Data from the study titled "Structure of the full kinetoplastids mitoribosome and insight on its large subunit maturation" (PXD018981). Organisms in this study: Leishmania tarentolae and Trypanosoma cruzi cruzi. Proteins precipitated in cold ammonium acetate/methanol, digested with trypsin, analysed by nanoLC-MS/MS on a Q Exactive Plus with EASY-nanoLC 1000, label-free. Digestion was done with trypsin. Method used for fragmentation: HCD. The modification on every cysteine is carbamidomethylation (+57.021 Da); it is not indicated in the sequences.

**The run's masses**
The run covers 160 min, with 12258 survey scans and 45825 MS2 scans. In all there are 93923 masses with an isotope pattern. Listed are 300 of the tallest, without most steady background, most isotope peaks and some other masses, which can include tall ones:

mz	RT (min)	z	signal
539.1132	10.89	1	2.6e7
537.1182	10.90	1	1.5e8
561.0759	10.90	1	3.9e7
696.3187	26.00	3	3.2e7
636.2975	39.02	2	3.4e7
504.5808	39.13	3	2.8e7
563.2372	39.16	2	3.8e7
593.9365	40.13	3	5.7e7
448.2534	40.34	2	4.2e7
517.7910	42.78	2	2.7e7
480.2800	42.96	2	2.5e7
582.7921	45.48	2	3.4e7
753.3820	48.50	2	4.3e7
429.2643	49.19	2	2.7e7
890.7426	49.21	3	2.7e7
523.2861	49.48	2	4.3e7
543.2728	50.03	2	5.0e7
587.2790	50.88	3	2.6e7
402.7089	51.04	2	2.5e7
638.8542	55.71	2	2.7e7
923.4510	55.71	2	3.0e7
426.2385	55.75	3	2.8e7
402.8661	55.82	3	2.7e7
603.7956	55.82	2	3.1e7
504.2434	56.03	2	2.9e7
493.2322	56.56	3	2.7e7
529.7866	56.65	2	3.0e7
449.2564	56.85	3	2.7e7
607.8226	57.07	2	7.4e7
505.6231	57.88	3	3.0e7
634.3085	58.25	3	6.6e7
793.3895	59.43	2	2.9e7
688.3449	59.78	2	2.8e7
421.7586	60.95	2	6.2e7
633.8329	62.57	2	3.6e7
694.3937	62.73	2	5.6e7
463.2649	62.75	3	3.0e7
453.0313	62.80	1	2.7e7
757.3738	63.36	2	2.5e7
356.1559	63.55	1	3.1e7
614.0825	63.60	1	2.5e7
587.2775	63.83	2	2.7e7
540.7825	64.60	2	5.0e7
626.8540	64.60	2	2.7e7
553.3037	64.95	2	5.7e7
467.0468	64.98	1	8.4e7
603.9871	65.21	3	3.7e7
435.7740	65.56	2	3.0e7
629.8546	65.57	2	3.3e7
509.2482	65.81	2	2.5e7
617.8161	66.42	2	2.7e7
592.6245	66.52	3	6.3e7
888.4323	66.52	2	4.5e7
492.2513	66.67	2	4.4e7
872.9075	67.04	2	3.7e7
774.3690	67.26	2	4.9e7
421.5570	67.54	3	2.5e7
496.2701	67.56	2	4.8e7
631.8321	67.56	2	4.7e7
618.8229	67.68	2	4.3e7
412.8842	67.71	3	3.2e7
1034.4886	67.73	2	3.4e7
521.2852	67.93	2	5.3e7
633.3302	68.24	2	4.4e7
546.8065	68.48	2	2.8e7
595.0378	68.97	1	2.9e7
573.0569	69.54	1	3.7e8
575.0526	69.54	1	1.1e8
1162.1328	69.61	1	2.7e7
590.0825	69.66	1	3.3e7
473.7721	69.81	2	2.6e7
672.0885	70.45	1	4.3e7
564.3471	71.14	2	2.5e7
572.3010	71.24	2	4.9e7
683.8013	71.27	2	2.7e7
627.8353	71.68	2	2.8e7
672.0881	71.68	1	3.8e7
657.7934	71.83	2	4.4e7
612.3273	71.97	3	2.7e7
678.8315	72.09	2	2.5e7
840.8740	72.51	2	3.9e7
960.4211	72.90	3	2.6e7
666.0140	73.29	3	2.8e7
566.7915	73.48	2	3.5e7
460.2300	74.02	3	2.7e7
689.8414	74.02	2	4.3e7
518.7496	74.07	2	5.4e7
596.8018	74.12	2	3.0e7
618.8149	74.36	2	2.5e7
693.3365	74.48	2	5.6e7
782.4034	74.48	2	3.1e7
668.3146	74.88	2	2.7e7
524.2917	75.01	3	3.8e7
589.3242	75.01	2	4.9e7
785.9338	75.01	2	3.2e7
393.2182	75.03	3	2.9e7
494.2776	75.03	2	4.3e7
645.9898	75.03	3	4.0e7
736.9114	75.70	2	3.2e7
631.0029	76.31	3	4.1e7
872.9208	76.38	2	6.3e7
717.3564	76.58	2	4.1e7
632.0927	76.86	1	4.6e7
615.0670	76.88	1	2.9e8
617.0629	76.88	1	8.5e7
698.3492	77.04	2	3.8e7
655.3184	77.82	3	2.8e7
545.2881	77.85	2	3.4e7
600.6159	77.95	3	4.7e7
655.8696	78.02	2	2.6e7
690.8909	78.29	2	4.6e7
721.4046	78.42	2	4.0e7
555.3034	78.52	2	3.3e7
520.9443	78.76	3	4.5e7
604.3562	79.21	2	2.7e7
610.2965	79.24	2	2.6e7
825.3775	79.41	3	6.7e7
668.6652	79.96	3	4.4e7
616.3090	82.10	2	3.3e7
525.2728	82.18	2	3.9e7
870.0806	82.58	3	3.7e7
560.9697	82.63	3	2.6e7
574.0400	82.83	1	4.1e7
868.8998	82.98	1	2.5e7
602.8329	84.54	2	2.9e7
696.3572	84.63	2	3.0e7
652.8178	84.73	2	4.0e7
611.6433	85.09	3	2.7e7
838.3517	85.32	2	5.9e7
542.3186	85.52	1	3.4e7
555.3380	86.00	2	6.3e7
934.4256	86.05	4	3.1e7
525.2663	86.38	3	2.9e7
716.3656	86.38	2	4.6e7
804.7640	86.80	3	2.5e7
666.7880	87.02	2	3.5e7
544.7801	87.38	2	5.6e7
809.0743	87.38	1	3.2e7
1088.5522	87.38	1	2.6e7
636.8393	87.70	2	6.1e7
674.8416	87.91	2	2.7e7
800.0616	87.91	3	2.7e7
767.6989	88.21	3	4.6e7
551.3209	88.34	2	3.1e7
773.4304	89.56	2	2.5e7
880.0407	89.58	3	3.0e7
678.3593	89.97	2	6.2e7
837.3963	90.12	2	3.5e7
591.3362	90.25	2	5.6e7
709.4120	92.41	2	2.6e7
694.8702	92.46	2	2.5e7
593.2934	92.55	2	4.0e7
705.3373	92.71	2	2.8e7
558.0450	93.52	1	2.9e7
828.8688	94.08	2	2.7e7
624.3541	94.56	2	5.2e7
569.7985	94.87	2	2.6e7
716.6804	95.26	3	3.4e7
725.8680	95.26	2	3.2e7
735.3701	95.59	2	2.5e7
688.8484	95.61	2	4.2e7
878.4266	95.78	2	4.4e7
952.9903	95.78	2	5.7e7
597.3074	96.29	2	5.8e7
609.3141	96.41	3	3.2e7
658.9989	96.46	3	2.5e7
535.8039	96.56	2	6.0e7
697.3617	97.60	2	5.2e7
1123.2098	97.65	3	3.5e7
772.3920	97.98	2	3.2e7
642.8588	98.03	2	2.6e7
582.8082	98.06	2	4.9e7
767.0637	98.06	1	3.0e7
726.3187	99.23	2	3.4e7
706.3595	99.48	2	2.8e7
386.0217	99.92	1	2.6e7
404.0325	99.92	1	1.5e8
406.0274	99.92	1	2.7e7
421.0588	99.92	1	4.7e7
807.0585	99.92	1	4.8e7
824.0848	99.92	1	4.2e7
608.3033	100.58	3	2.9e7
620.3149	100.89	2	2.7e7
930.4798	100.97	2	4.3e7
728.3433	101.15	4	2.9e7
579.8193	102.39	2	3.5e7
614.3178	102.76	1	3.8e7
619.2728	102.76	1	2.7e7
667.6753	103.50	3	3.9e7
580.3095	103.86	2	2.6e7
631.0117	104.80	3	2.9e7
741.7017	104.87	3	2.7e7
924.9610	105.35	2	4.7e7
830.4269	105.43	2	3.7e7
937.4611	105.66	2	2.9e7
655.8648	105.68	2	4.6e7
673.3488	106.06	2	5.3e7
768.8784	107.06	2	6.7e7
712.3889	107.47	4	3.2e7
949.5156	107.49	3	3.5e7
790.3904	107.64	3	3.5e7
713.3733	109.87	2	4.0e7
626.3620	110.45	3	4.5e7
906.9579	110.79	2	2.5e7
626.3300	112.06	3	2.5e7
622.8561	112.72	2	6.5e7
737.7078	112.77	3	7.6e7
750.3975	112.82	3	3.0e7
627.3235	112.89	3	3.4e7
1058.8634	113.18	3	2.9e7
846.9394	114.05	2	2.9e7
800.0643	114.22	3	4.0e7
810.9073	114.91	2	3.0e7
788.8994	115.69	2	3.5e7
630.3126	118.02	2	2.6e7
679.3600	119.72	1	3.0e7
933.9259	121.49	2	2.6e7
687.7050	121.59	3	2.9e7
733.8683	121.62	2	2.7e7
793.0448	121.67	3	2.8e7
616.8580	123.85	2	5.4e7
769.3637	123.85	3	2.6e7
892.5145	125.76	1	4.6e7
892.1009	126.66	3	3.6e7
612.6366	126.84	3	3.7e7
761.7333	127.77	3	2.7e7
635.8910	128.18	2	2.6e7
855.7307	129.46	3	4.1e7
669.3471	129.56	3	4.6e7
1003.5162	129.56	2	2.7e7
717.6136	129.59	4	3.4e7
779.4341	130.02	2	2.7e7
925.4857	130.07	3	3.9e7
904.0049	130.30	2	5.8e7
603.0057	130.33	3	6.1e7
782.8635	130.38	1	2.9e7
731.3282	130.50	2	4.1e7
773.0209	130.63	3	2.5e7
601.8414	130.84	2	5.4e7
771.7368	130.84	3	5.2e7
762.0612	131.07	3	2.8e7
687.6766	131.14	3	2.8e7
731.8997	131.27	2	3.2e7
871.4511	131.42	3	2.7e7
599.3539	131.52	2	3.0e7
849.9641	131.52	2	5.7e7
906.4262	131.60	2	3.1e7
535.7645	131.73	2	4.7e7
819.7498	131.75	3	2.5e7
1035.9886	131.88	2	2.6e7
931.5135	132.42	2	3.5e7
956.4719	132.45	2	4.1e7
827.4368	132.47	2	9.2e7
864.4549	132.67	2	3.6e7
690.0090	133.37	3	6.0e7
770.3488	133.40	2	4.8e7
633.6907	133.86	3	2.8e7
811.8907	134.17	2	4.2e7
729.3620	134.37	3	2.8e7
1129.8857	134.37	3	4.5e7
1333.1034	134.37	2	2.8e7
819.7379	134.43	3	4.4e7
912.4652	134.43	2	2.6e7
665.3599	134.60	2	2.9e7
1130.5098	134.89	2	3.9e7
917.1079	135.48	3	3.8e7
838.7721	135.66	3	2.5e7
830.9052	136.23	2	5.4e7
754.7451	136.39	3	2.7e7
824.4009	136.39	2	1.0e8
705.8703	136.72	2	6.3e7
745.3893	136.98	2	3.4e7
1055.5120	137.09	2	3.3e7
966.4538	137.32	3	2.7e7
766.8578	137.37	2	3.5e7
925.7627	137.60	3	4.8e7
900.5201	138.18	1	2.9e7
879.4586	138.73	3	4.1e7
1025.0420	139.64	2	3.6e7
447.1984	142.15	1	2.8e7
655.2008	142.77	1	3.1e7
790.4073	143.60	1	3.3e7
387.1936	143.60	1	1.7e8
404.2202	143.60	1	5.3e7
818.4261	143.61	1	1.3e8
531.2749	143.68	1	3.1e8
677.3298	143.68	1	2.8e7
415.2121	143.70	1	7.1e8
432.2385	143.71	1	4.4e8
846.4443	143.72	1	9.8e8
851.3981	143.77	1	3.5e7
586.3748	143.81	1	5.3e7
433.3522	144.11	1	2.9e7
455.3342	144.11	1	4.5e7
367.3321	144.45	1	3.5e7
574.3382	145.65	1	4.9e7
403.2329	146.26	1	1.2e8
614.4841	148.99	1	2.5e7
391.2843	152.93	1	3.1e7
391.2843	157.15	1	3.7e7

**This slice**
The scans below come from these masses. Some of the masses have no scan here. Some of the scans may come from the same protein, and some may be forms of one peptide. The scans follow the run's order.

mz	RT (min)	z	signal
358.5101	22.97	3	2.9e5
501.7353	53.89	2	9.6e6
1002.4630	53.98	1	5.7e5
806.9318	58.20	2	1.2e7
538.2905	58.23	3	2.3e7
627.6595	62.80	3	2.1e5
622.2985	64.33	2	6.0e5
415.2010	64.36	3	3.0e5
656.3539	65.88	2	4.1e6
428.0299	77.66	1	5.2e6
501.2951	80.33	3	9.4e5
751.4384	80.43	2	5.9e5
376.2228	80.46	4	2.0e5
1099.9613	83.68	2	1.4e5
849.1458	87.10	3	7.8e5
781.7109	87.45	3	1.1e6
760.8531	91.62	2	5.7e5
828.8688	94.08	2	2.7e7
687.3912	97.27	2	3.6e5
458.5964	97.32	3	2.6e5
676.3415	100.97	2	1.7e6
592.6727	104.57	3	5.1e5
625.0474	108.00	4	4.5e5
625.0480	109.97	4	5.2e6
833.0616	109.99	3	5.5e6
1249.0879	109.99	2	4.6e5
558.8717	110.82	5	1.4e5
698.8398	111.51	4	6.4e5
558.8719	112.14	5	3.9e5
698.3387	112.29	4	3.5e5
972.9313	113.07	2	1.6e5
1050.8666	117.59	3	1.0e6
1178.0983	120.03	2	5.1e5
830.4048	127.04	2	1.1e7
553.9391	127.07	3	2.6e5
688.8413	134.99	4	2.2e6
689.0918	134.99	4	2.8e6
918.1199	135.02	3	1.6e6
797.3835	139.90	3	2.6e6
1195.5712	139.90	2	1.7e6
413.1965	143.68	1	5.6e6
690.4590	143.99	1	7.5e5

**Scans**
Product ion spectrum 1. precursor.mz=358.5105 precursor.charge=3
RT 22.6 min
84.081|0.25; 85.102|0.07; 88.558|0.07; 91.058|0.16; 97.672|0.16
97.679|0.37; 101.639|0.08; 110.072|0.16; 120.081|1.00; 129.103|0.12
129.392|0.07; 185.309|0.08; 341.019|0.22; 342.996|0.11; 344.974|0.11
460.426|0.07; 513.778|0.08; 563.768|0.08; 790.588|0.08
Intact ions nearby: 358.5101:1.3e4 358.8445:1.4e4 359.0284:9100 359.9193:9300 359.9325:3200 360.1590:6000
Matched peaks: -
Possible peptides: none found

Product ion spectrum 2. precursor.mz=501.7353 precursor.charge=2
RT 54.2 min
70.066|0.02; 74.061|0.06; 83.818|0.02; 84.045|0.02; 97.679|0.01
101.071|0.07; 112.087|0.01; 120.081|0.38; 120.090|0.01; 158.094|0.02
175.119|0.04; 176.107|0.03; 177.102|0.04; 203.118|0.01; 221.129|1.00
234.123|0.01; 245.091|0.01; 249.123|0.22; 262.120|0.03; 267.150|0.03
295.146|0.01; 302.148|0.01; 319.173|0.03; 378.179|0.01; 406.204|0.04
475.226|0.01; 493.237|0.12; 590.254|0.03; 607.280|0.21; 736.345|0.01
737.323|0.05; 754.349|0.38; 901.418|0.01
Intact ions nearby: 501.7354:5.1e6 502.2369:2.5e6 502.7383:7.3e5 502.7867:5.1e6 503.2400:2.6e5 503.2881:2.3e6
Matched peaks: y1 (175.119) | y3 (319.173) | y4 (406.204) | y5 (493.237) | y6 (607.280) | y7 (754.349) | y8 (901.418) | b2 (249.123) | y1-NH3 (158.094) | y3-NH3 (302.148) | y5-H2O (475.226) | y6-NH3 (590.254) | y7-H2O (736.345) | y7-NH3 (737.323) | b3-H2O (378.179) | a1 (74.061) | a2 (221.129) | FN-CO internal (234.123) | FN internal (262.120) | FF-CO internal (267.150) | FF internal (295.146) | immonium R-NH3 (112.087) | immonium F (120.081)
Possible peptides:
#1 TFFNSSGSR [confident, 99%]
From: Uncharacterized protein (LtaPh_3629800, A0A640KV11)

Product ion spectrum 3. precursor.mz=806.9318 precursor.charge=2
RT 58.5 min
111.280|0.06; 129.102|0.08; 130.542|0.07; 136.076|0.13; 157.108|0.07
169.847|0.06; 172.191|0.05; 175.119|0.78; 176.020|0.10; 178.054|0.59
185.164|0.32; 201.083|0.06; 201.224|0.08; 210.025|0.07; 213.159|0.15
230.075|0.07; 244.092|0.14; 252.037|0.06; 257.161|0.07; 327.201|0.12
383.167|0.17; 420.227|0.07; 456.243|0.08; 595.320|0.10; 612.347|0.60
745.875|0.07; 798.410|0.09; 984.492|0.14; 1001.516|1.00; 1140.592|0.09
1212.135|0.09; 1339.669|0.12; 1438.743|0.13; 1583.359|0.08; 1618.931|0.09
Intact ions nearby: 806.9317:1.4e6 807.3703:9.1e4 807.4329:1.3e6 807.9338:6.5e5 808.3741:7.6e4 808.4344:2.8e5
Matched peaks: y1 (175.119) | y8 (1001.516) | b2 (213.159) | b3 (327.201) | b4 (456.243) | b5 (612.347) | b11 (1339.669) | b12 (1438.743) | y1-H2O (157.108) | y2-NH3 (257.161) | y3-NH3 (420.227) | y8-NH3 (984.492) | y9-NH3 (1140.592) | b5-NH3 (595.320) | a2 (185.164) | prec-NH3^2+ (798.410) | NE internal (244.092) | immonium Y (136.076)
Possible peptides:
#1 VLNERPPQNQYVR [confident, 99%]
From: Uncharacterized protein (LtaPh_3629800, A0A640KV11)

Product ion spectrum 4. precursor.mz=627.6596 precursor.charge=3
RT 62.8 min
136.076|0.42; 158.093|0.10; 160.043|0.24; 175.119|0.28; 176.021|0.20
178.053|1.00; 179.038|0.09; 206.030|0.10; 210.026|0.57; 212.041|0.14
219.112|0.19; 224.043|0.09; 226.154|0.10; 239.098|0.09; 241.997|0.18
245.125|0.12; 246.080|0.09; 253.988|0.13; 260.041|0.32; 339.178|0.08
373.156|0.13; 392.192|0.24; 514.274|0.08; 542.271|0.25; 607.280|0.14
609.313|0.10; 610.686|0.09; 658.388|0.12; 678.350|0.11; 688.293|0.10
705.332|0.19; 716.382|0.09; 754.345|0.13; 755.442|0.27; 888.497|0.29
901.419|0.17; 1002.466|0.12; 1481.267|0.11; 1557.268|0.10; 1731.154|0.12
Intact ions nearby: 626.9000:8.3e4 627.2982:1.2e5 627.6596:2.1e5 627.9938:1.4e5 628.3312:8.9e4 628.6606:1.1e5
Relative to scan 2, this peptide measures about 878.50 Da heavier. Recurring here: scan 2's y1, y6, y7 and y8.
Matched peaks: y1 (175.119) | y6 (607.280) | y7 (754.345) | y8 (901.419) | y9 (1002.466) | y13^2+ (678.350) | b2 (226.154) | y1-NH3 (158.093) | y2-NH3 (245.125)
Possible peptides:
#1 KPNVSAGPKTFFNSSGSR [fairly confident, 90%]
From: Uncharacterized protein (LtaPh_3629800, A0A640KV11)

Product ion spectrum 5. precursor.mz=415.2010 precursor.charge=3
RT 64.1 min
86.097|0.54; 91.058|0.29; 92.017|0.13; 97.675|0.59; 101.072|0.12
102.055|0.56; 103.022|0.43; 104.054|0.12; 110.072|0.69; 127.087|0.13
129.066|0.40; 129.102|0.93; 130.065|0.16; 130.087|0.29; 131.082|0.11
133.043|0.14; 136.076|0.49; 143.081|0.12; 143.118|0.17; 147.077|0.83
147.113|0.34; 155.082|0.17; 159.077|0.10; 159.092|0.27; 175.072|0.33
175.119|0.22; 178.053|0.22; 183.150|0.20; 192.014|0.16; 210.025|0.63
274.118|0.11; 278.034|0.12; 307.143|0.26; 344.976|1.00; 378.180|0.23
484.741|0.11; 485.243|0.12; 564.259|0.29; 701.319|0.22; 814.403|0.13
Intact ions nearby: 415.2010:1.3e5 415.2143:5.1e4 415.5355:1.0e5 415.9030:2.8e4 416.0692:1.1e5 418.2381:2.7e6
Matched peaks: y1 (147.113) | y2 (307.143) | y3 (378.180) | y4 (564.259) | y5 (701.319) | y6 (814.403) | y8^2+ (484.741) | b2 (175.072) | y1-H2O (129.102) | y1-NH3 (130.087) | y4-NH3^2+ (274.118) | a2 (147.077) | immonium L/I (86.097) | immonium H (110.072) | immonium C(cam) (133.043) | immonium W (159.092) | y8^2+ isotope (485.243)
Possible peptides:
#1 SSTGPLHWACK [confident, 99%]
From: 40S ribosomal protein S19 protein, putative (LtaPh_2930700, A0A640KLV1)

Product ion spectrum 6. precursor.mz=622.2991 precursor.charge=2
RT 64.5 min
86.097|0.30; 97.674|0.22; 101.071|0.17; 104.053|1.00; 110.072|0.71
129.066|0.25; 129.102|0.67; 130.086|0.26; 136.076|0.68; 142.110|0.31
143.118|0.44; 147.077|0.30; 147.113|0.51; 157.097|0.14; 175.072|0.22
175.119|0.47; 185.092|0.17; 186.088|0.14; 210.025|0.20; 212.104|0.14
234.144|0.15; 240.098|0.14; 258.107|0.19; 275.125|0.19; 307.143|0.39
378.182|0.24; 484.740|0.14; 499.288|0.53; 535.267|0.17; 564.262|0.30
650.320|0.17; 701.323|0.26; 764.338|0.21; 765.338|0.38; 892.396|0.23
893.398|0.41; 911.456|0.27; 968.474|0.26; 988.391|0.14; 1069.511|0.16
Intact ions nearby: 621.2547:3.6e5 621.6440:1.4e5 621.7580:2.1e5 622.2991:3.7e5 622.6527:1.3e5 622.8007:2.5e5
Same neutral mass as scan 5, in a different charge state and at about the same time. Shared peaks include scan 5's b2, y1, y2, y3, y4, y5 and y8^2+.
Matched peaks: y1 (147.113) | y2 (307.143) | y3 (378.182) | y4 (564.262) | y5 (701.323) | y7 (911.456) | y8 (968.474) | y8^2+ (484.740) | y9 (1069.511) | y9^2+ (535.267) | b2 (175.072) | y1-H2O (129.102) | y1-NH3 (130.086) | b3-H2O (258.107) | a2 (147.077) | immonium L/I (86.097) | immonium H (110.072)
Possible peptides:
#1 SSTGPLHWACK [confident, 99%]
From: 40S ribosomal protein S19 protein, putative (LtaPh_2930700, A0A640KLV1)

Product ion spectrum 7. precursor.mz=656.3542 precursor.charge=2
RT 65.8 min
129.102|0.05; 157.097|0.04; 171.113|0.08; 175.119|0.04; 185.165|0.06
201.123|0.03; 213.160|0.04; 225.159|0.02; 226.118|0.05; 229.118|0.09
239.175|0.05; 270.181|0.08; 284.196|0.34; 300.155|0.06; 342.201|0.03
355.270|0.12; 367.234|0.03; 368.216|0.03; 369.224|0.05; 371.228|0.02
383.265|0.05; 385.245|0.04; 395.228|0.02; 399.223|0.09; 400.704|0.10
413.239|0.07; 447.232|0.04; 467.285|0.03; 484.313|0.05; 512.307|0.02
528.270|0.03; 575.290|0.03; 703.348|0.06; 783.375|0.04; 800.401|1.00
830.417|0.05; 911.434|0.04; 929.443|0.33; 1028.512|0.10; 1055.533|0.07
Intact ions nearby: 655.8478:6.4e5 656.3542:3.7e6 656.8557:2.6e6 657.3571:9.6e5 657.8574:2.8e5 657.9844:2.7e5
Matched peaks: y1 (175.119) | y4 (447.232) | y5 (575.290) | y7 (703.348) | y8 (800.401) | y8^2+ (400.704) | y9 (929.443) | y10 (1028.512) | b2 (171.113) | b3 (284.196) | b4 (383.265) | b5 (512.307) | y8-NH3 (783.375) | y9-H2O (911.434) | a4 (355.270) | a5 (484.313) | LV-CO internal (185.165) | VE-CO internal (201.123) | LV internal (213.160) | PGA internal (226.118) | VE internal (229.118) | GLV internal (270.181) | LVE internal (342.201) | GLVE internal (399.223)
Possible peptides:
#1 LGLVEPGAQSGQR [confident, 99%]
From: 40S ribosomal protein S19 protein, putative (LtaPh_2930700, A0A640KLV1)

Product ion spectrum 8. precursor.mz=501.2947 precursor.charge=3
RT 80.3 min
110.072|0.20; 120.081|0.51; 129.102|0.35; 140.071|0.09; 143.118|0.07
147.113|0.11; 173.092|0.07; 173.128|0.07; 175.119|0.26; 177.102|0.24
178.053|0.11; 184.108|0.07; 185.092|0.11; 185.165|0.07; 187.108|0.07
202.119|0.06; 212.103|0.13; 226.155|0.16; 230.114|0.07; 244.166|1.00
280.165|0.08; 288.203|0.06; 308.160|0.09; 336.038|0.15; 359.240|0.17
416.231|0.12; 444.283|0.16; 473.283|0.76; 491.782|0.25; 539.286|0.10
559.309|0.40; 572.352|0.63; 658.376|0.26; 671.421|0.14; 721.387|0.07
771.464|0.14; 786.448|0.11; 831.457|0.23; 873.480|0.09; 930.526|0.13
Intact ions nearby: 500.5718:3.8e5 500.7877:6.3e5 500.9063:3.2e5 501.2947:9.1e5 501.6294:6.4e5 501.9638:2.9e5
Matched peaks: y1 (175.119) | y2 (288.203) | y3 (359.240) | y4 (473.283) | y5 (572.352) | y6 (671.421) | y7 (786.448) | y8 (873.480) | b2^2+ (129.102) | b8 (831.457) | b8^2+ (416.231) | b9 (930.526)
Possible peptides:
#1 KKTVTASDVVNALR [confident, 99%]
From: Histone H4 (Q9U9A5)

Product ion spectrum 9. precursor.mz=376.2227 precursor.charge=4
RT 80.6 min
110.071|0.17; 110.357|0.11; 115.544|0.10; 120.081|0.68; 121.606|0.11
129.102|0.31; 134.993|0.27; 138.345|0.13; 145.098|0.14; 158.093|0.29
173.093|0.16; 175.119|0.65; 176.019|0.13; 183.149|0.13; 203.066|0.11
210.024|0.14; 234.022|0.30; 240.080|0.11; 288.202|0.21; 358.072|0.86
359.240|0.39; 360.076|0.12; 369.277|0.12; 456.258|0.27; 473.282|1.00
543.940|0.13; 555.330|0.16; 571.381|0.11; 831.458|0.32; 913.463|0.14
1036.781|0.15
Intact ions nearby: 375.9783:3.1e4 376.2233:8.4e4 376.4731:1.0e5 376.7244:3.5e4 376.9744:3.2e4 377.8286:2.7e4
Same neutral mass as scan 8, in a different charge state and at about the same time. The peaks in common include scan 8's b2^2+, b8, y1, y2, y3 and y4.
Matched peaks: y1 (175.119) | y2 (288.202) | y3 (359.240) | y4 (473.282) | b2^2+ (129.102) | b8 (831.458) | y1-NH3 (158.093) | y4-NH3 (456.258) | y5-NH3 (555.330) | TA-CO internal (145.098) | TA internal (173.093) | SD internal (203.066)
Possible peptides:
#1 KKTVTASDVVNALR [fairly confident, 90%]
From: Histone H4 (Q9U9A5)

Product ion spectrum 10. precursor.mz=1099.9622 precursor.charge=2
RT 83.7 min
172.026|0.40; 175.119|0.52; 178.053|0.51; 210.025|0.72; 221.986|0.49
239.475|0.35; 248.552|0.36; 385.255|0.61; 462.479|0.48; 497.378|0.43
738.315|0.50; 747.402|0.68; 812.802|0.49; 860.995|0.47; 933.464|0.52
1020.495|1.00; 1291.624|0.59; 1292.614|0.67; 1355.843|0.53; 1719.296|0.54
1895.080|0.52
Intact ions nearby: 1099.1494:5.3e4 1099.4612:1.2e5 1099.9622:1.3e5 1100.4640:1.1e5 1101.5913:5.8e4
Matched peaks: -
Possible peptides: no reliable match

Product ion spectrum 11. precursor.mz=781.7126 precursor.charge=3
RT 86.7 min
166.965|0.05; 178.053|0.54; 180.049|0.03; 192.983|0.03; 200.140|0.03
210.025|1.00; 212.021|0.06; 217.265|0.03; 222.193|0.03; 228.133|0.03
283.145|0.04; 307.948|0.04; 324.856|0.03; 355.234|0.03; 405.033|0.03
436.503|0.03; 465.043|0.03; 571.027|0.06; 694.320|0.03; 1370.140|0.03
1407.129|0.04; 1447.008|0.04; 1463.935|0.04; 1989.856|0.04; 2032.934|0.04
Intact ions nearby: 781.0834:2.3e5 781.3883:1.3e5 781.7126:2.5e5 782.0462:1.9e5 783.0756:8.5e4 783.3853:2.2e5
Matched peaks: -
Possible peptides: unidentified

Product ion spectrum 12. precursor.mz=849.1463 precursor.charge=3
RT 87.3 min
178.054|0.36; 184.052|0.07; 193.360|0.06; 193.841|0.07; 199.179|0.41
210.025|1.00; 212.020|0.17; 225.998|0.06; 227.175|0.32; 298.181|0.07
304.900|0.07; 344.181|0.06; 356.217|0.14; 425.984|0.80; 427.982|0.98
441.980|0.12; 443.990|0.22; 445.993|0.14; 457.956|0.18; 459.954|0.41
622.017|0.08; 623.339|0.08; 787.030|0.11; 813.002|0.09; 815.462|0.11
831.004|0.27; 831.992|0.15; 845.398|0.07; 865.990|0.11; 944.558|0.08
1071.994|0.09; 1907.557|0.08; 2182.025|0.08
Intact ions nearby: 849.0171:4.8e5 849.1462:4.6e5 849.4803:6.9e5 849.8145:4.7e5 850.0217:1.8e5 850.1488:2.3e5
Matched peaks: y7 (815.462) | b9 (944.558) | b16^2+ (865.990)
Possible peptides:
#1 LFKLSLGQGQGVFARQLIEEGVR [tentative, 50%]
From: Dynein heavy chain (ECC02_009230, A0A7J6XTU3, Trypanosoma cruzi), if the peptide is right

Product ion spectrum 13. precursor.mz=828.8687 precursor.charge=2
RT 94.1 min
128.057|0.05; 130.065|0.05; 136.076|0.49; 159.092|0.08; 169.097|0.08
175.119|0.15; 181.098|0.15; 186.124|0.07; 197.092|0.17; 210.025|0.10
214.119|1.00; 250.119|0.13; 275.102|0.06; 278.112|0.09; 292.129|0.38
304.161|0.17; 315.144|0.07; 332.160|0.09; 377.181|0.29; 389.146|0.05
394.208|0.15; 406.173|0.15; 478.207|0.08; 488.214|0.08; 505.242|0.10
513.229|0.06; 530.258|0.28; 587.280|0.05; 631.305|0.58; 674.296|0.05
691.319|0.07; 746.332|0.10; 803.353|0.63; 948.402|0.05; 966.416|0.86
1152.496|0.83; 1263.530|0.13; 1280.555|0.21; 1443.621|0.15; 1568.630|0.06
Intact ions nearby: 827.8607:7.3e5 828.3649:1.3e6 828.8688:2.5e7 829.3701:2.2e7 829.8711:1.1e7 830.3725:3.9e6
Matched peaks: y1 (175.119) | y2 (304.161) | y4 (530.258) | y5 (631.305) | y6 (746.332) | y7 (803.353) | y8 (966.416) | y9 (1152.496) | y10 (1280.555) | y11 (1443.621) | b2 (214.119) | b3 (377.181) | b4 (505.242) | b5 (691.319) | y4-NH3 (513.229) | y8-H2O (948.402) | y10-NH3 (1263.530) | b2-NH3 (197.092) | b4-NH3 (488.214) | b5-NH3 (674.296) | a2 (186.124) | NY-CO internal (250.119) | NY internal (278.112) | YQ internal (292.129) | QW internal (315.144) | NYQ internal (406.173) | YQW internal (478.207) | immonium Y (136.076) | immonium W (159.092)
Possible peptides:
#1 VNYQWYGDTPEER [confident, 99%]
From: Uncharacterized protein (LtaPh_3629800, A0A640KV11)

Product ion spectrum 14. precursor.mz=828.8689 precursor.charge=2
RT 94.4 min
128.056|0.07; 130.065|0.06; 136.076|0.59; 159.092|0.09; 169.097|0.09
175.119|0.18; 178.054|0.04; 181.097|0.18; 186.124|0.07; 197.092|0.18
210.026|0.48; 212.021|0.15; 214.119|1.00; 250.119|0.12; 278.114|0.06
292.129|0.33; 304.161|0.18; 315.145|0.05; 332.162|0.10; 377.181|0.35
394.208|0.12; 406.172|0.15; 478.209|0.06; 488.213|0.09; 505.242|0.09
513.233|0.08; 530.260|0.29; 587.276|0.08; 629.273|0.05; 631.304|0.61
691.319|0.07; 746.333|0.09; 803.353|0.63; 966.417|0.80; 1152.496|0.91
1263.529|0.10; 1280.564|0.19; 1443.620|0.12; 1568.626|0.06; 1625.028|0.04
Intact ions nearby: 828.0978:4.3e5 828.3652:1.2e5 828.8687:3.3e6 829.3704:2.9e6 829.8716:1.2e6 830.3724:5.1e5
The same precursor as scan 13 and at about the same time. The peaks in common include scan 13's y4, y5, y6, y7, y8, y9, y10 and y11.
Matched peaks: y1 (175.119) | y2 (304.161) | y4 (530.260) | y5 (631.304) | y6 (746.333) | y7 (803.353) | y8 (966.417) | y9 (1152.496) | y10 (1280.564) | y11 (1443.620) | b2 (214.119) | b3 (377.181) | b4 (505.242) | b5 (691.319) | y4-NH3 (513.233) | y10-NH3 (1263.529) | b2-NH3 (197.092) | b4-NH3 (488.213) | a2 (186.124) | NY-CO internal (250.119) | NY internal (278.114) | YQ internal (292.129) | QW internal (315.145) | NYQ internal (406.172) | YQW internal (478.209) | immonium Y (136.076) | immonium W (159.092)
Possible peptides:
#1 VNYQWYGDTPEER [confident, 99%]
From: Uncharacterized protein (LtaPh_3629800, A0A640KV11)

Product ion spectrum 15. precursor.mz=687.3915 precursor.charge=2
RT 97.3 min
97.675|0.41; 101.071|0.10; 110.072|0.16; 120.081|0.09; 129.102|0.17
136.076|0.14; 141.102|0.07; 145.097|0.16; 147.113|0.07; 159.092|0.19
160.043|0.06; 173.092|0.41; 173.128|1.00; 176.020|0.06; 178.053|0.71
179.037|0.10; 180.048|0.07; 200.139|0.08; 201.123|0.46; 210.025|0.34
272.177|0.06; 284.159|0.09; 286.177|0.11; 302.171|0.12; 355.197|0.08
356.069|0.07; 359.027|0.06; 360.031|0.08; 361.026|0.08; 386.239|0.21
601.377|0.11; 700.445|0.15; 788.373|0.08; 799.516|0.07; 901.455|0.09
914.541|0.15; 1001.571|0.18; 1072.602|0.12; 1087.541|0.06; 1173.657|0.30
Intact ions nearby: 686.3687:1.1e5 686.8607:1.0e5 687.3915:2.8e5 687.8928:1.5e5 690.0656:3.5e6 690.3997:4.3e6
Matched peaks: y1 (147.113) | y5 (601.377) | y6 (700.445) | y7 (799.516) | y8 (914.541) | y9 (1001.571) | y10 (1072.602) | y11 (1173.657) | b2 (201.123) | b3 (302.171) | y1-H2O (129.102) | b3-H2O (284.159) | b4-H2O (355.197) | a2 (173.128) | TA-CO internal (145.097) | TA internal (173.092)
Possible peptides:
#1 TVTASDVVNALRK [confident, 99%]
From: Histone H4 (Q9U9A5)

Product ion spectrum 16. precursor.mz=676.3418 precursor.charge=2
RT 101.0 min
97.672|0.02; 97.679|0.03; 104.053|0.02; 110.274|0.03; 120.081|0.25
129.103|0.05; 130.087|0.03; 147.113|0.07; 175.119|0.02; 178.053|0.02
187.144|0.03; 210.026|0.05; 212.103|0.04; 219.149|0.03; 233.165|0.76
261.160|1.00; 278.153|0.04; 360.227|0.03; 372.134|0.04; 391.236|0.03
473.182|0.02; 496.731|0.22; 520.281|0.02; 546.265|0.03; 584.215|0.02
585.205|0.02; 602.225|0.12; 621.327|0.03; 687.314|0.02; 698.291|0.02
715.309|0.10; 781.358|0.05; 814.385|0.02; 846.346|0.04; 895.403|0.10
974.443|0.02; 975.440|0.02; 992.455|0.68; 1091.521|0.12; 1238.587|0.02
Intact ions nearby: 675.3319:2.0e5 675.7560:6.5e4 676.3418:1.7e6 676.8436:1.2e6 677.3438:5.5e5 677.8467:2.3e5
Matched peaks: y1 (147.113) | y2 (278.153) | y3 (391.236) | y4 (520.281) | y5 (621.327) | y6 (781.358) | y7 (895.403) | y8 (992.455) | y8^2+ (496.731) | y9 (1091.521) | y9^2+ (546.265) | y10 (1238.587) | b2 (261.160) | b3 (360.227) | y1-H2O (129.103) | y1-NH3 (130.087) | y8-H2O (974.443) | b7-H2O (814.385) | a2 (233.165) | PN internal (212.103) | PNC internal (372.134) | PNCT internal (473.182) | PNCTE internal (602.225) | PNCTEI internal (715.309) | immonium M (104.053) | immonium F (120.081) | y8-H2O isotope (975.440)
Possible peptides:
#1 IFVPNCTEIMK [confident, 99%]
From: 40S ribosomal protein S19 protein, putative (LtaPh_2930700, A0A640KLV1)

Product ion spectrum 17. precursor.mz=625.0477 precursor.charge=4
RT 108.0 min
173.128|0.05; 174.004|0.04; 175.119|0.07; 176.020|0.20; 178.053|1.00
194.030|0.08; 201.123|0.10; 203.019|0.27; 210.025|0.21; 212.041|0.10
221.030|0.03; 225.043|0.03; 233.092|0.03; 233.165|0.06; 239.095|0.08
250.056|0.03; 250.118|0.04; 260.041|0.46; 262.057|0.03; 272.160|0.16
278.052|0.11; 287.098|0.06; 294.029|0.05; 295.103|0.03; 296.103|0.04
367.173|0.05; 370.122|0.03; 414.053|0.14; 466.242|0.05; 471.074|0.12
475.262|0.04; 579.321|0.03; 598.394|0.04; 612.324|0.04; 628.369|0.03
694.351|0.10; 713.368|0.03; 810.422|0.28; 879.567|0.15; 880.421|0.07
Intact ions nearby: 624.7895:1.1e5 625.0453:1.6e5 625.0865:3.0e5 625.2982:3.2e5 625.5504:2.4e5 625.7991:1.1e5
Matched peaks: y1 (175.119) | y4 (475.262) | y5 (612.324) | y6 (713.368) | y7 (810.422) | b3 (367.173) | b4 (466.242) | b5 (579.321) | b6 (694.351)
Possible peptides:
#1 TQHVLDWMNYDGNLPTHNSVR [confident, 99%]
From: Uncharacterized protein (LtaPh_3629800, A0A640KV11)

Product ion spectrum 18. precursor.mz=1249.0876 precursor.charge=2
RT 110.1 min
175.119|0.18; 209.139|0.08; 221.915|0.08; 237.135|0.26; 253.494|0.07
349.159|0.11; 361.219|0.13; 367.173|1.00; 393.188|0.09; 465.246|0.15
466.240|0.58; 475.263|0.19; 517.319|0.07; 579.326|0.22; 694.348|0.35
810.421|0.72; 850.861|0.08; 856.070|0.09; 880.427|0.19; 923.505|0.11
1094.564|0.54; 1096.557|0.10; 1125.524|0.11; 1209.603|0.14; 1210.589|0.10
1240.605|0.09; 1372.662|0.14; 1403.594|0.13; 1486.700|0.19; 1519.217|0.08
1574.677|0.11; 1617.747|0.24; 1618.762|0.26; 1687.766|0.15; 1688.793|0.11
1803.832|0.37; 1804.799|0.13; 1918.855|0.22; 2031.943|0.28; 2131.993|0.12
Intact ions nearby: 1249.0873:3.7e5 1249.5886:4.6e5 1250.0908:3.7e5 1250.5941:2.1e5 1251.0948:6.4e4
Same neutral mass as scan 17, in a different charge state, but 2 min later. The peaks in common include that scan's b3, b4, b5, b6, y1, y4 and y7.
Matched peaks: y1 (175.119) | y3 (361.219) | y4 (475.263) | y7 (810.421) | y8 (923.505) | y10 (1094.564) | y11 (1209.603) | y12 (1372.662) | y13 (1486.700) | y14 (1617.747) | y15 (1803.832) | y16 (1918.855) | y17 (2031.943) | b3 (367.173) | b4 (466.240) | b5 (579.326) | b6 (694.348) | b7 (880.427) | b9 (1125.524) | b11 (1403.594) | b13 (1574.677) | b14 (1687.766) | b3-H2O (349.159) | HV-CO internal (209.139) | HV internal (237.135) | HVLD internal (465.246) | y14 isotope (1618.762)
Possible peptides:
#1 TQHVLDWMNYDGNLPTHNSVR [confident, 99%]
From: Uncharacterized protein (LtaPh_3629800, A0A640KV11)

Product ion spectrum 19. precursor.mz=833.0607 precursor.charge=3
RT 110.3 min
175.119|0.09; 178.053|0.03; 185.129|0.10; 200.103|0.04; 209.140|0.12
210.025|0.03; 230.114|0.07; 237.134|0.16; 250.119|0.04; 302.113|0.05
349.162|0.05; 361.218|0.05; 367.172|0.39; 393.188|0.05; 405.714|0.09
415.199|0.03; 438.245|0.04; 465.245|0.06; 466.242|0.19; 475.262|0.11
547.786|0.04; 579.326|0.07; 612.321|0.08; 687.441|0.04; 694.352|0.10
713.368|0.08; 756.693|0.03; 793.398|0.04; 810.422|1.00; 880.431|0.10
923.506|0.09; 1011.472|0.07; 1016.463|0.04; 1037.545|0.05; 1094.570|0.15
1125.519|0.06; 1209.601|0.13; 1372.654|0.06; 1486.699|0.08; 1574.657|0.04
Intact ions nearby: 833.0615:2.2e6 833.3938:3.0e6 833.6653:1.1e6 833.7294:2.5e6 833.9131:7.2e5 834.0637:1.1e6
The same neutral mass as scan 18, in a different charge state and at about the same time. The peaks in common include that scan's y3, y4, y7, y8, y10, y11, y12 and y13.
Matched peaks: y1 (175.119) | y3 (361.218) | y4 (475.262) | y5 (612.321) | y6 (713.368) | y7 (810.422) | y7^2+ (405.714) | y8 (923.506) | y9 (1037.545) | y10 (1094.570) | y10^2+ (547.786) | y11 (1209.601) | y12 (1372.654) | y13 (1486.699) | y17^2+ (1016.463) | y19^3+ (756.693) | b2 (230.114) | b3 (367.172) | b4 (466.242) | b5 (579.326) | b6 (694.352) | b7 (880.431) | b8 (1011.472) | b9 (1125.519) | b13 (1574.657) | y7-NH3 (793.398) | b3-H2O (349.162) | a4 (438.245) | HV-CO internal (209.140) | HV internal (237.134) | DW internal (302.113) | LDW internal (415.199) | HVLD internal (465.245)
Possible peptides:
#1 TQHVLDWMNYDGNLPTHNSVR [confident, 99%]
From: Uncharacterized protein (LtaPh_3629800, A0A640KV11)

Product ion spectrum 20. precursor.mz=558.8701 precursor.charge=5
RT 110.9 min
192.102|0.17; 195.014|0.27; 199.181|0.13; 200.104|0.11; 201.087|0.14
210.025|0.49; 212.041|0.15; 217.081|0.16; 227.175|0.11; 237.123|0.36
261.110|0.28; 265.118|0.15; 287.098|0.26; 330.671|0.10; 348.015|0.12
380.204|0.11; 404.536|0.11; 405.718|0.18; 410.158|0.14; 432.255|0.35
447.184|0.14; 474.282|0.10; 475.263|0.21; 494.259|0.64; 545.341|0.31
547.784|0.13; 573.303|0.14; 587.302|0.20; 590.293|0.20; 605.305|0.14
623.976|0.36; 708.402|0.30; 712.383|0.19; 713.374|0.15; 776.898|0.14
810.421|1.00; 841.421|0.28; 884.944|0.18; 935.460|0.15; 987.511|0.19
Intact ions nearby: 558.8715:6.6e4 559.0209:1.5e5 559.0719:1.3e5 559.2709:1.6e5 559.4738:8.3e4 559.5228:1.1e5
Compared with scan 17, the neutral mass is about 293.15 Da heavier. Recurring here: scan 17's y4, y6 and y7. Moved by the same mass: that scan's b6 to 987.511 (b8 here).
Matched peaks: y4 (475.263) | y6 (713.374) | y7 (810.421) | y7^2+ (405.718) | y10^2+ (547.784) | y11^2+ (605.305) | b5^2+ (330.671) | b6^2+ (380.204) | b8 (987.511) | b8^2+ (494.259) | b9^2+ (587.302) | DGN internal (287.098)
Possible peptides:
#1 HRTQHVLDWMNYDGNLPTHNSVR [fairly confident, 90%]
From: Uncharacterized protein (LtaPh_3629800, A0A640KV11)

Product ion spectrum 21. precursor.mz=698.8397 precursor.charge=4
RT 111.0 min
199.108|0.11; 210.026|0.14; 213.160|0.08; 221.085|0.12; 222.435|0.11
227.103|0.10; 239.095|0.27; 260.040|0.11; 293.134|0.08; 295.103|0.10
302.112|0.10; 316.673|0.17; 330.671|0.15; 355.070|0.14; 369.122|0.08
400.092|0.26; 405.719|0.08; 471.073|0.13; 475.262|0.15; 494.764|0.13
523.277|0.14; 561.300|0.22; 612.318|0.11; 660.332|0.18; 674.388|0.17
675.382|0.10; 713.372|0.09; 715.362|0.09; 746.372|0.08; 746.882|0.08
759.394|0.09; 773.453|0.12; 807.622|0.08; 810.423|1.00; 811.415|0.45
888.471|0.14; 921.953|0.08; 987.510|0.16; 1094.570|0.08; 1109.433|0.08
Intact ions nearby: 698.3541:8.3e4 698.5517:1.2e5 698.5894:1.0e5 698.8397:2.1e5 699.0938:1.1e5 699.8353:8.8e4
Matched peaks: y4 (475.262) | y5 (612.318) | y6 (713.372) | y7 (810.423) | y7^2+ (405.719) | y10 (1094.570) | b4 (523.277) | b5 (660.332) | b5^2+ (330.671) | b6 (759.394) | b8 (987.510)
Possible peptides:
#1 HRTQHVLDWMNYDGNLPTHNSVR at M+2 [fairly confident, 90%]
From: Uncharacterized protein (LtaPh_3629800, A0A640KV11)

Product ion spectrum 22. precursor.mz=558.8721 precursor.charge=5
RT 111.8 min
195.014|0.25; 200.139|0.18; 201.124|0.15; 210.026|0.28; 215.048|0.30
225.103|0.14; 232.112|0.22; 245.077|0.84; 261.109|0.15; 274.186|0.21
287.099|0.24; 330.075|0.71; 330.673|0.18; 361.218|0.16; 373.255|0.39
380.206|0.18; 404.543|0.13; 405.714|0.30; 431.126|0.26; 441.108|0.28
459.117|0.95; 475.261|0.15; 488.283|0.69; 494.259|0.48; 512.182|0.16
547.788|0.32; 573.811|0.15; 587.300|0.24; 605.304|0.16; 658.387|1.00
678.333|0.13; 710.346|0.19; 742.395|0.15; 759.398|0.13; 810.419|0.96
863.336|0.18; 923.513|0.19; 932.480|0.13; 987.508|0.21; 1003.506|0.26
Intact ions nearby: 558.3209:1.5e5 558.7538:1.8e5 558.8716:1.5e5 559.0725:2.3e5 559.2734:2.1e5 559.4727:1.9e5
Same precursor as scan 20. Shared peaks include that scan's b8, b8^2+, b9^2+, y4, y7, y7^2+, y10^2+ and y11^2+.
Matched peaks: y2 (274.186) | y3 (361.218) | y4 (475.261) | y7 (810.419) | y7^2+ (405.714) | y8 (923.513) | y10^2+ (547.788) | y11^2+ (605.304) | b5^2+ (330.673) | b6 (759.398) | b6^2+ (380.206) | b8 (987.508) | b8^2+ (494.259) | b9^2+ (587.300) | DGN internal (287.099)
Possible peptides:
#1 HRTQHVLDWMNYDGNLPTHNSVR [confident, 99%]
From: Uncharacterized protein (LtaPh_3629800, A0A640KV11)

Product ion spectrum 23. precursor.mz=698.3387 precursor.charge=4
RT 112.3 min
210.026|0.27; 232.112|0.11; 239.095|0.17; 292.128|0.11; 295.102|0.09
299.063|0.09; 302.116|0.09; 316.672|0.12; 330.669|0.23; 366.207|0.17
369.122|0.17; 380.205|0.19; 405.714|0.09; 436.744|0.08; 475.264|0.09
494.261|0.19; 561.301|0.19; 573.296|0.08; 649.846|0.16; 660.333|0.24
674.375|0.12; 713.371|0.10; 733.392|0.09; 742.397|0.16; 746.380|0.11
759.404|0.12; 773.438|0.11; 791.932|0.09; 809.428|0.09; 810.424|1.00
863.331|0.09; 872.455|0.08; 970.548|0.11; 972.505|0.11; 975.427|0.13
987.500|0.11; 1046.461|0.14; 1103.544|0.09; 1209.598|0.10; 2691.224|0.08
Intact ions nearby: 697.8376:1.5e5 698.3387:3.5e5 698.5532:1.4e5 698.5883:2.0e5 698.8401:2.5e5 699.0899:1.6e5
Same neutral mass as scan 22, in a different charge state and at about the same time. Shared peaks include scan 22's b5^2+, b6, b6^2+, b8^2+, y4, y7 and y7^2+.
Matched peaks: y4 (475.264) | y6 (713.371) | y7 (810.424) | y7^2+ (405.714) | y11 (1209.598) | b5 (660.333) | b5^2+ (330.669) | b6 (759.404) | b6^2+ (380.205) | b7^2+ (436.744) | b8^2+ (494.261) | DW internal (302.116)
Possible peptides:
#1 HRTQHVLDWMNYDGNLPTHNSVR [fairly confident, 90%]
From: Uncharacterized protein (LtaPh_3629800, A0A640KV11)

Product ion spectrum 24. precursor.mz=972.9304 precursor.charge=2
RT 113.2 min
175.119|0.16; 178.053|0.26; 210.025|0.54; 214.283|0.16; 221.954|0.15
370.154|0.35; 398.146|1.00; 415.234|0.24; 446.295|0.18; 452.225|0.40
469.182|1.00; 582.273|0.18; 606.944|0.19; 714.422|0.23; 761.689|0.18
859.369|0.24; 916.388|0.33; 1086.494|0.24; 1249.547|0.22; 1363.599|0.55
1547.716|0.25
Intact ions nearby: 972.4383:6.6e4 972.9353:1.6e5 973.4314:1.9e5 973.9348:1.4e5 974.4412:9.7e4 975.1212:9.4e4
Matched peaks: -
Possible peptides: no peptide assigned

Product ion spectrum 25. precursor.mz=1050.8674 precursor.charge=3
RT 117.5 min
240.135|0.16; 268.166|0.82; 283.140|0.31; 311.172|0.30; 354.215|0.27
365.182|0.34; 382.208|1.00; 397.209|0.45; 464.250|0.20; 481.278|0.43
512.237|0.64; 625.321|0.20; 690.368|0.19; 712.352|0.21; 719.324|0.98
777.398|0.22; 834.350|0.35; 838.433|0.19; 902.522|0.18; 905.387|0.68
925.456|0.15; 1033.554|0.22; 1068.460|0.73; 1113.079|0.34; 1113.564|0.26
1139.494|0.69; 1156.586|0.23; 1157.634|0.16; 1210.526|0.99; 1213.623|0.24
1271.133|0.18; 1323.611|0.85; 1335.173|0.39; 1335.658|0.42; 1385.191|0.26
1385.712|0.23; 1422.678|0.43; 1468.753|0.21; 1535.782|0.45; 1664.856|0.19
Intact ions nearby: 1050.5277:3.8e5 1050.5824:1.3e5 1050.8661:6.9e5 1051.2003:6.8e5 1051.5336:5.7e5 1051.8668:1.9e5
Matched peaks: -
Possible peptides: unknown

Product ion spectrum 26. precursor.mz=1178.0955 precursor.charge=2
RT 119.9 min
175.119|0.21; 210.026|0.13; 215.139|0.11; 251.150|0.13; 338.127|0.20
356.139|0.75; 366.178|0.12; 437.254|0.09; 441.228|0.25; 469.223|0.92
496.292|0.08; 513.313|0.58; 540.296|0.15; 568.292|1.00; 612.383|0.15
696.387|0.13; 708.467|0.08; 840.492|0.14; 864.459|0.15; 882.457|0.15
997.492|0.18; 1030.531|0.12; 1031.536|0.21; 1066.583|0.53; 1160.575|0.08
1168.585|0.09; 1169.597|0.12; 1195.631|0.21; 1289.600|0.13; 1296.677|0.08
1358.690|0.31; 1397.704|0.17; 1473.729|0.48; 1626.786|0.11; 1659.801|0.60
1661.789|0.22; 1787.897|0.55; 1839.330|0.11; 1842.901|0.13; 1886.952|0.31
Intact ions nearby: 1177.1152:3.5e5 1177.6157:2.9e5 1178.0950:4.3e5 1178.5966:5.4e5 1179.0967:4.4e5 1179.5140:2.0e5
Matched peaks: y1 (175.119) | y4 (513.313) | y5 (612.383) | y7 (840.492) | y9 (1066.583) | y10 (1195.631) | y11 (1358.690) | y12 (1473.729) | y13 (1659.801) | y14 (1787.897) | y15 (1886.952) | b3 (356.139) | b4 (469.223) | b5 (568.292) | b6 (696.387) | b8 (997.492) | b10 (1289.600) | y4-NH3 (496.292) | b3-H2O (338.127) | b7-H2O (864.459) | a4 (441.228) | a5 (540.296) | HL internal (251.150)
Possible peptides:
#1 MSHLVKWDYEPEEVVPQLR [confident, 99%]
From: Uncharacterized protein (LtaPh_3629800, A0A640KV11)

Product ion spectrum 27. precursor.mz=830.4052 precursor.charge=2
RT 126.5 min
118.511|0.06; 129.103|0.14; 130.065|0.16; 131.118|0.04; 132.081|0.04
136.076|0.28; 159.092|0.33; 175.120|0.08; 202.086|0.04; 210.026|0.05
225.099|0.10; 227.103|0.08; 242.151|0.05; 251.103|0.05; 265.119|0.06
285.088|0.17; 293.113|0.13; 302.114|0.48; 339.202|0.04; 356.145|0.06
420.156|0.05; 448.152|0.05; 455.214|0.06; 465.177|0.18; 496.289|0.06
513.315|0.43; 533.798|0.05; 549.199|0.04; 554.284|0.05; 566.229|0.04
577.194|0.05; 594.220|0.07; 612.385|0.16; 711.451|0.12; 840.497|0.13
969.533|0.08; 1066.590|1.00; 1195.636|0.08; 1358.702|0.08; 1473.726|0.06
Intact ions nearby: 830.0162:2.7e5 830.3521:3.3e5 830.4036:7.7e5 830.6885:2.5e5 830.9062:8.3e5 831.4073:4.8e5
Relative to scan 26, this peptide measures about 695.38 Da lighter. The peaks in common include scan 26's y1, y4, y5, y7, y9, y10, y11 and y12. Shifted by that mass: scan 26's b8 to 302.114 (b2 here), b10 to 594.220 (b4 here).
Matched peaks: y1 (175.120) | y4 (513.315) | y5 (612.385) | y6 (711.451) | y7 (840.497) | y8 (969.533) | y9 (1066.590) | y9^2+ (533.798) | y10 (1195.636) | y11 (1358.702) | y12 (1473.726) | b2 (302.114) | b3 (465.177) | b4 (594.220) | y4-NH3 (496.289) | a4 (566.229) | EP internal (227.103) | QL internal (242.151) | YE-CO internal (265.119) | YE internal (293.113) | PQL internal (339.202) | EPE internal (356.145) | PEEV internal (455.214) | PEEVV internal (554.284) | immonium Y (136.076) | immonium W (159.092)
Possible peptides:
#1 WDYEPEEVVPQLR [confident, 99%]
From: Uncharacterized protein (LtaPh_3629800, A0A640KV11)

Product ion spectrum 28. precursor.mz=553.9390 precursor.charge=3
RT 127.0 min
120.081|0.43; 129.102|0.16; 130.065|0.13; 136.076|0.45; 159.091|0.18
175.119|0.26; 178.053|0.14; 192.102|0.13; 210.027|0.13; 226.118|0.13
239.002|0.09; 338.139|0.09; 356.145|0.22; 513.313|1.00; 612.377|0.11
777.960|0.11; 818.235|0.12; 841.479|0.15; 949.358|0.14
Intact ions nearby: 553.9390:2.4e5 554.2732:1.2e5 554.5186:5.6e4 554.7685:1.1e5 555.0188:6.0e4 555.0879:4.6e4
The same neutral mass as scan 27, at another charge and at about the same time. Recurring here: scan 27's y1, y4 and y5.
Matched peaks: y1 (175.119) | y4 (513.313) | y5 (612.377) | b7 (949.358) | PQ internal (226.118) | EPE internal (356.145) | immonium Y (136.076) | immonium W (159.091)
Possible peptides:
#1 WDYEPEEVVPQLR [fairly confident, 90%]
From: Uncharacterized protein (LtaPh_3629800, A0A640KV11)

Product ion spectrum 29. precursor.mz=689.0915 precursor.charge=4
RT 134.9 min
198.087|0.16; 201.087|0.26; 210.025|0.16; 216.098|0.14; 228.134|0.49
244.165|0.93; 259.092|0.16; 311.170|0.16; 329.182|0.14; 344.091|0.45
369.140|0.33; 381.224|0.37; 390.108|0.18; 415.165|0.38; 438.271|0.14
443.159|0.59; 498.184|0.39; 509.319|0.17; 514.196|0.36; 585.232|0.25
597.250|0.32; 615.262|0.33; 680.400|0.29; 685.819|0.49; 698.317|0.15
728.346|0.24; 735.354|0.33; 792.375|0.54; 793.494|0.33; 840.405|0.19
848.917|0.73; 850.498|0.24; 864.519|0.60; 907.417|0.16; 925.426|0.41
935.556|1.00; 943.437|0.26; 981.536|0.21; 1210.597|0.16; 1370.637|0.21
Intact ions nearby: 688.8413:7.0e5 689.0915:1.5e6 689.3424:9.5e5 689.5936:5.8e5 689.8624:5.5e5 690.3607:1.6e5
Matched peaks: y2 (244.165) | y3 (381.224) | y4 (509.319) | y9 (981.536) | y11 (1210.597) | y12 (1370.637) | y12^2+ (685.819) | y13^2+ (735.354) | y14^2+ (792.375) | y15^2+ (848.917) | b6 (615.262) | b7 (728.346) | b9 (943.437) | y15-NH3^2+ (840.405) | b4-H2O (369.140) | b5-H2O (498.184) | b6-H2O (597.250) | b9-H2O (925.426) | NT-H2O internal (198.087) | AE internal (201.087) | NT internal (216.098) | LN internal (228.134) | EE internal (259.092) | LNT-H2O internal (311.170) | LNT internal (329.182) | CND internal (390.108)
Possible peptides:
#1 EGAEEVLNTILNVCNDMGNAVKHPK at M+1 [confident, 99%]
From: Uncharacterized protein (LtaPh_3629800, A0A640KV11)

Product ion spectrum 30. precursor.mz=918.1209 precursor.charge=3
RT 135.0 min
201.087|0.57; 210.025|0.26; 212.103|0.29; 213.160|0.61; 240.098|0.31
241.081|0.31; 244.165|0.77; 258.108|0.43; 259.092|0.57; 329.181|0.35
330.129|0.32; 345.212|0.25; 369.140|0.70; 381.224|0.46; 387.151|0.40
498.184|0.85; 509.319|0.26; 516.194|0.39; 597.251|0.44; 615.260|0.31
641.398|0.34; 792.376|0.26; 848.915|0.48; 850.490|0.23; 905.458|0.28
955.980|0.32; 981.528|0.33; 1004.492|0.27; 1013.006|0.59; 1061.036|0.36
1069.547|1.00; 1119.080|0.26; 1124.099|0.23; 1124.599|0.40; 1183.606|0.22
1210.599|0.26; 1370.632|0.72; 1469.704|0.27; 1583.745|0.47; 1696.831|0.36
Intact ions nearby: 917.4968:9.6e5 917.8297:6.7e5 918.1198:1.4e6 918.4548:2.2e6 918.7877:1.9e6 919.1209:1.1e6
Matched peaks: y2 (244.165) | y3 (381.224) | y4 (509.319) | y8 (850.490) | y9 (981.528) | y11 (1210.599) | y12 (1370.632) | y13 (1469.704) | y14 (1583.745) | y14^2+ (792.376) | y15 (1696.831) | y15^2+ (848.915) | y16^2+ (905.458) | y17^2+ (955.980) | y18^2+ (1013.006) | y19^2+ (1069.547) | y20^2+ (1119.080) | y21^2+ (1183.606) | b3 (258.108) | b4 (387.151) | b5 (516.194) | b6 (615.260) | y18-NH3^2+ (1004.492) | y19-NH3^2+ (1061.036) | b3-H2O (240.098) | b4-H2O (369.140) | b5-H2O (498.184) | b6-H2O (597.251) | AE internal (201.087) | VL internal (213.160) | EE-H2O internal (241.081) | EE internal (259.092) | LNT internal (329.181) | AEE internal (330.129)
Possible peptides:
#1 EGAEEVLNTILNVCNDMGNAVKHPK [confident, 99%]
From: Uncharacterized protein (LtaPh_3629800, A0A640KV11)

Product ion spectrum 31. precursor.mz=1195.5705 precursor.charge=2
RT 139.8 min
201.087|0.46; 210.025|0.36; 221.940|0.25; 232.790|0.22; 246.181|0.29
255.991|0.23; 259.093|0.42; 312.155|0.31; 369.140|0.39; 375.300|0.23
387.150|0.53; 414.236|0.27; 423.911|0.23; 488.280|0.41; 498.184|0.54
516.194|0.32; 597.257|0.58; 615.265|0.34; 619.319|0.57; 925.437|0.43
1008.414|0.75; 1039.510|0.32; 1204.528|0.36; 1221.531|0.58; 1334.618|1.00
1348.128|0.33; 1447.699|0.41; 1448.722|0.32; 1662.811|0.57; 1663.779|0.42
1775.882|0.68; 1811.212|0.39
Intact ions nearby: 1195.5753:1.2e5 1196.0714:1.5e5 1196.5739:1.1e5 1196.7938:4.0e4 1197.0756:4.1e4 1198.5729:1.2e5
Against scan 30, the neutral mass is about 362.21 Da lighter. Recurring here: scan 30's b4, b5 and b6. Shifted by that mass: that scan's y8 to 488.280 (y5 here), y9 to 619.319 (y6 here), y12 to 1008.414 (y9 here), y14 to 1221.531 (y11 here), y15 to 1334.618 (y12 here).
Matched peaks: y2 (246.181) | y5 (488.280) | y6 (619.319) | y9 (1008.414) | y11 (1221.531) | y12 (1334.618) | y13 (1447.699) | y15 (1662.811) | y16 (1775.882) | b4 (387.150) | b5 (516.194) | b6 (615.265) | y4-NH3 (414.236) | y11-NH3 (1204.528) | b4-H2O (369.140) | b5-H2O (498.184) | b6-H2O (597.257) | b9-H2O (925.437) | b10-NH3 (1039.510) | AE internal (201.087) | EE internal (259.093)
Possible peptides:
#1 EGAEEVLNTILNVCNDMGNAVK [confident, 99%]
From: Uncharacterized protein (LtaPh_3629800, A0A640KV11)

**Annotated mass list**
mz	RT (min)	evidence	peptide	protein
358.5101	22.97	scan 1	unassigned	-
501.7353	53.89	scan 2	TFFNSSGSR	Uncharacterized protein (A0A640KV11)
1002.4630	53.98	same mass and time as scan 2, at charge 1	TFFNSSGSR	Uncharacterized protein (A0A640KV11)
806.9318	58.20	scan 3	VLNERPPQNQYVR	Uncharacterized protein (A0A640KV11)
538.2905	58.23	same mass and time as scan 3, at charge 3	VLNERPPQNQYVR	Uncharacterized protein (A0A640KV11)
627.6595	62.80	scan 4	KPNVSAGPKTFFNSSGSR	Uncharacterized protein (A0A640KV11)
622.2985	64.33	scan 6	SSTGPLHWACK	40S ribosomal protein S19 protein, putative (A0A640KLV1)
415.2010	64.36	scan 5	SSTGPLHWACK	40S ribosomal protein S19 protein, putative (A0A640KLV1)
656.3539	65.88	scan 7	LGLVEPGAQSGQR	40S ribosomal protein S19 protein, putative (A0A640KLV1)
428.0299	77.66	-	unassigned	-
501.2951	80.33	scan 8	KKTVTASDVVNALR	Histone H4 (Q9U9A5)
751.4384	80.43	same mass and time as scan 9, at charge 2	KKTVTASDVVNALR	Histone H4 (Q9U9A5)
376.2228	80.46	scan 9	KKTVTASDVVNALR	Histone H4 (Q9U9A5)
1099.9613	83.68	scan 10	unassigned	-
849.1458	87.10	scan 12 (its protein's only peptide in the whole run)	LFKLSLGQGQGVFARQLIEEGVR (uncertain)	Dynein heavy chain (A0A7J6XTU3), if the peptide is right (rests on one peptide)
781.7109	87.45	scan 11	unassigned	-
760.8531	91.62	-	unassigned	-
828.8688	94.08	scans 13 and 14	VNYQWYGDTPEER	Uncharacterized protein (A0A640KV11)
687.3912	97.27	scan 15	TVTASDVVNALRK	Histone H4 (Q9U9A5)
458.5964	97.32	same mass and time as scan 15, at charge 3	TVTASDVVNALRK	Histone H4 (Q9U9A5)
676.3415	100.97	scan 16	IFVPNCTEIMK	40S ribosomal protein S19 protein, putative (A0A640KLV1)
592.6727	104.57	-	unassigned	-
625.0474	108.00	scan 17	TQHVLDWMNYDGNLPTHNSVR	Uncharacterized protein (A0A640KV11)
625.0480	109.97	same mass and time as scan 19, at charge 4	TQHVLDWMNYDGNLPTHNSVR	Uncharacterized protein (A0A640KV11)
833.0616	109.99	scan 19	TQHVLDWMNYDGNLPTHNSVR	Uncharacterized protein (A0A640KV11)
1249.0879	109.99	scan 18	TQHVLDWMNYDGNLPTHNSVR	Uncharacterized protein (A0A640KV11)
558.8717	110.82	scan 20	HRTQHVLDWMNYDGNLPTHNSVR	Uncharacterized protein (A0A640KV11)
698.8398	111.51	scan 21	HRTQHVLDWMNYDGNLPTHNSVR at M+2	Uncharacterized protein (A0A640KV11)
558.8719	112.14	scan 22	HRTQHVLDWMNYDGNLPTHNSVR	Uncharacterized protein (A0A640KV11)
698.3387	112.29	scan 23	HRTQHVLDWMNYDGNLPTHNSVR	Uncharacterized protein (A0A640KV11)
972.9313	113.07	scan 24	unassigned	-
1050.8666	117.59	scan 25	unassigned	-
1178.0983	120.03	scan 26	MSHLVKWDYEPEEVVPQLR	Uncharacterized protein (A0A640KV11)
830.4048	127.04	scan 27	WDYEPEEVVPQLR	Uncharacterized protein (A0A640KV11)
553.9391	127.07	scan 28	WDYEPEEVVPQLR	Uncharacterized protein (A0A640KV11)
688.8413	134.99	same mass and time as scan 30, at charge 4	EGAEEVLNTILNVCNDMGNAVKHPK	Uncharacterized protein (A0A640KV11)
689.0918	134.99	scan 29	EGAEEVLNTILNVCNDMGNAVKHPK at M+1	Uncharacterized protein (A0A640KV11)
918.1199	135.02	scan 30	EGAEEVLNTILNVCNDMGNAVKHPK	Uncharacterized protein (A0A640KV11)
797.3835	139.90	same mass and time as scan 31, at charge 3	EGAEEVLNTILNVCNDMGNAVK	Uncharacterized protein (A0A640KV11)
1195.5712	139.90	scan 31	EGAEEVLNTILNVCNDMGNAVK	Uncharacterized protein (A0A640KV11)
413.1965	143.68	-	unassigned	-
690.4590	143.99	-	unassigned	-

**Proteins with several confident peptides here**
- Scans 2, 3, 4, 13, 14, 17, 18, 19, 20, 21, 22, 23, 26, 27, 28, 29, 30 and 31: 10 peptides of Uncharacterized protein (LtaPh_3629800, A0A640KV11). These scans cover residues 205-229, 234-301 and 313-330 of its 346 residues.
- Scans 5, 6, 7 and 16: 3 peptides of 40S ribosomal protein S19 protein, putative (LtaPh_2930700, A0A640KLV1). These scans cover residues 134-144, 201-211 and 216-228 of its 254 residues.
- Scans 8, 9 and 15: 2 peptides of Histone H4 (Q9U9A5). These scans cover residues 77-91 of its 100 residues.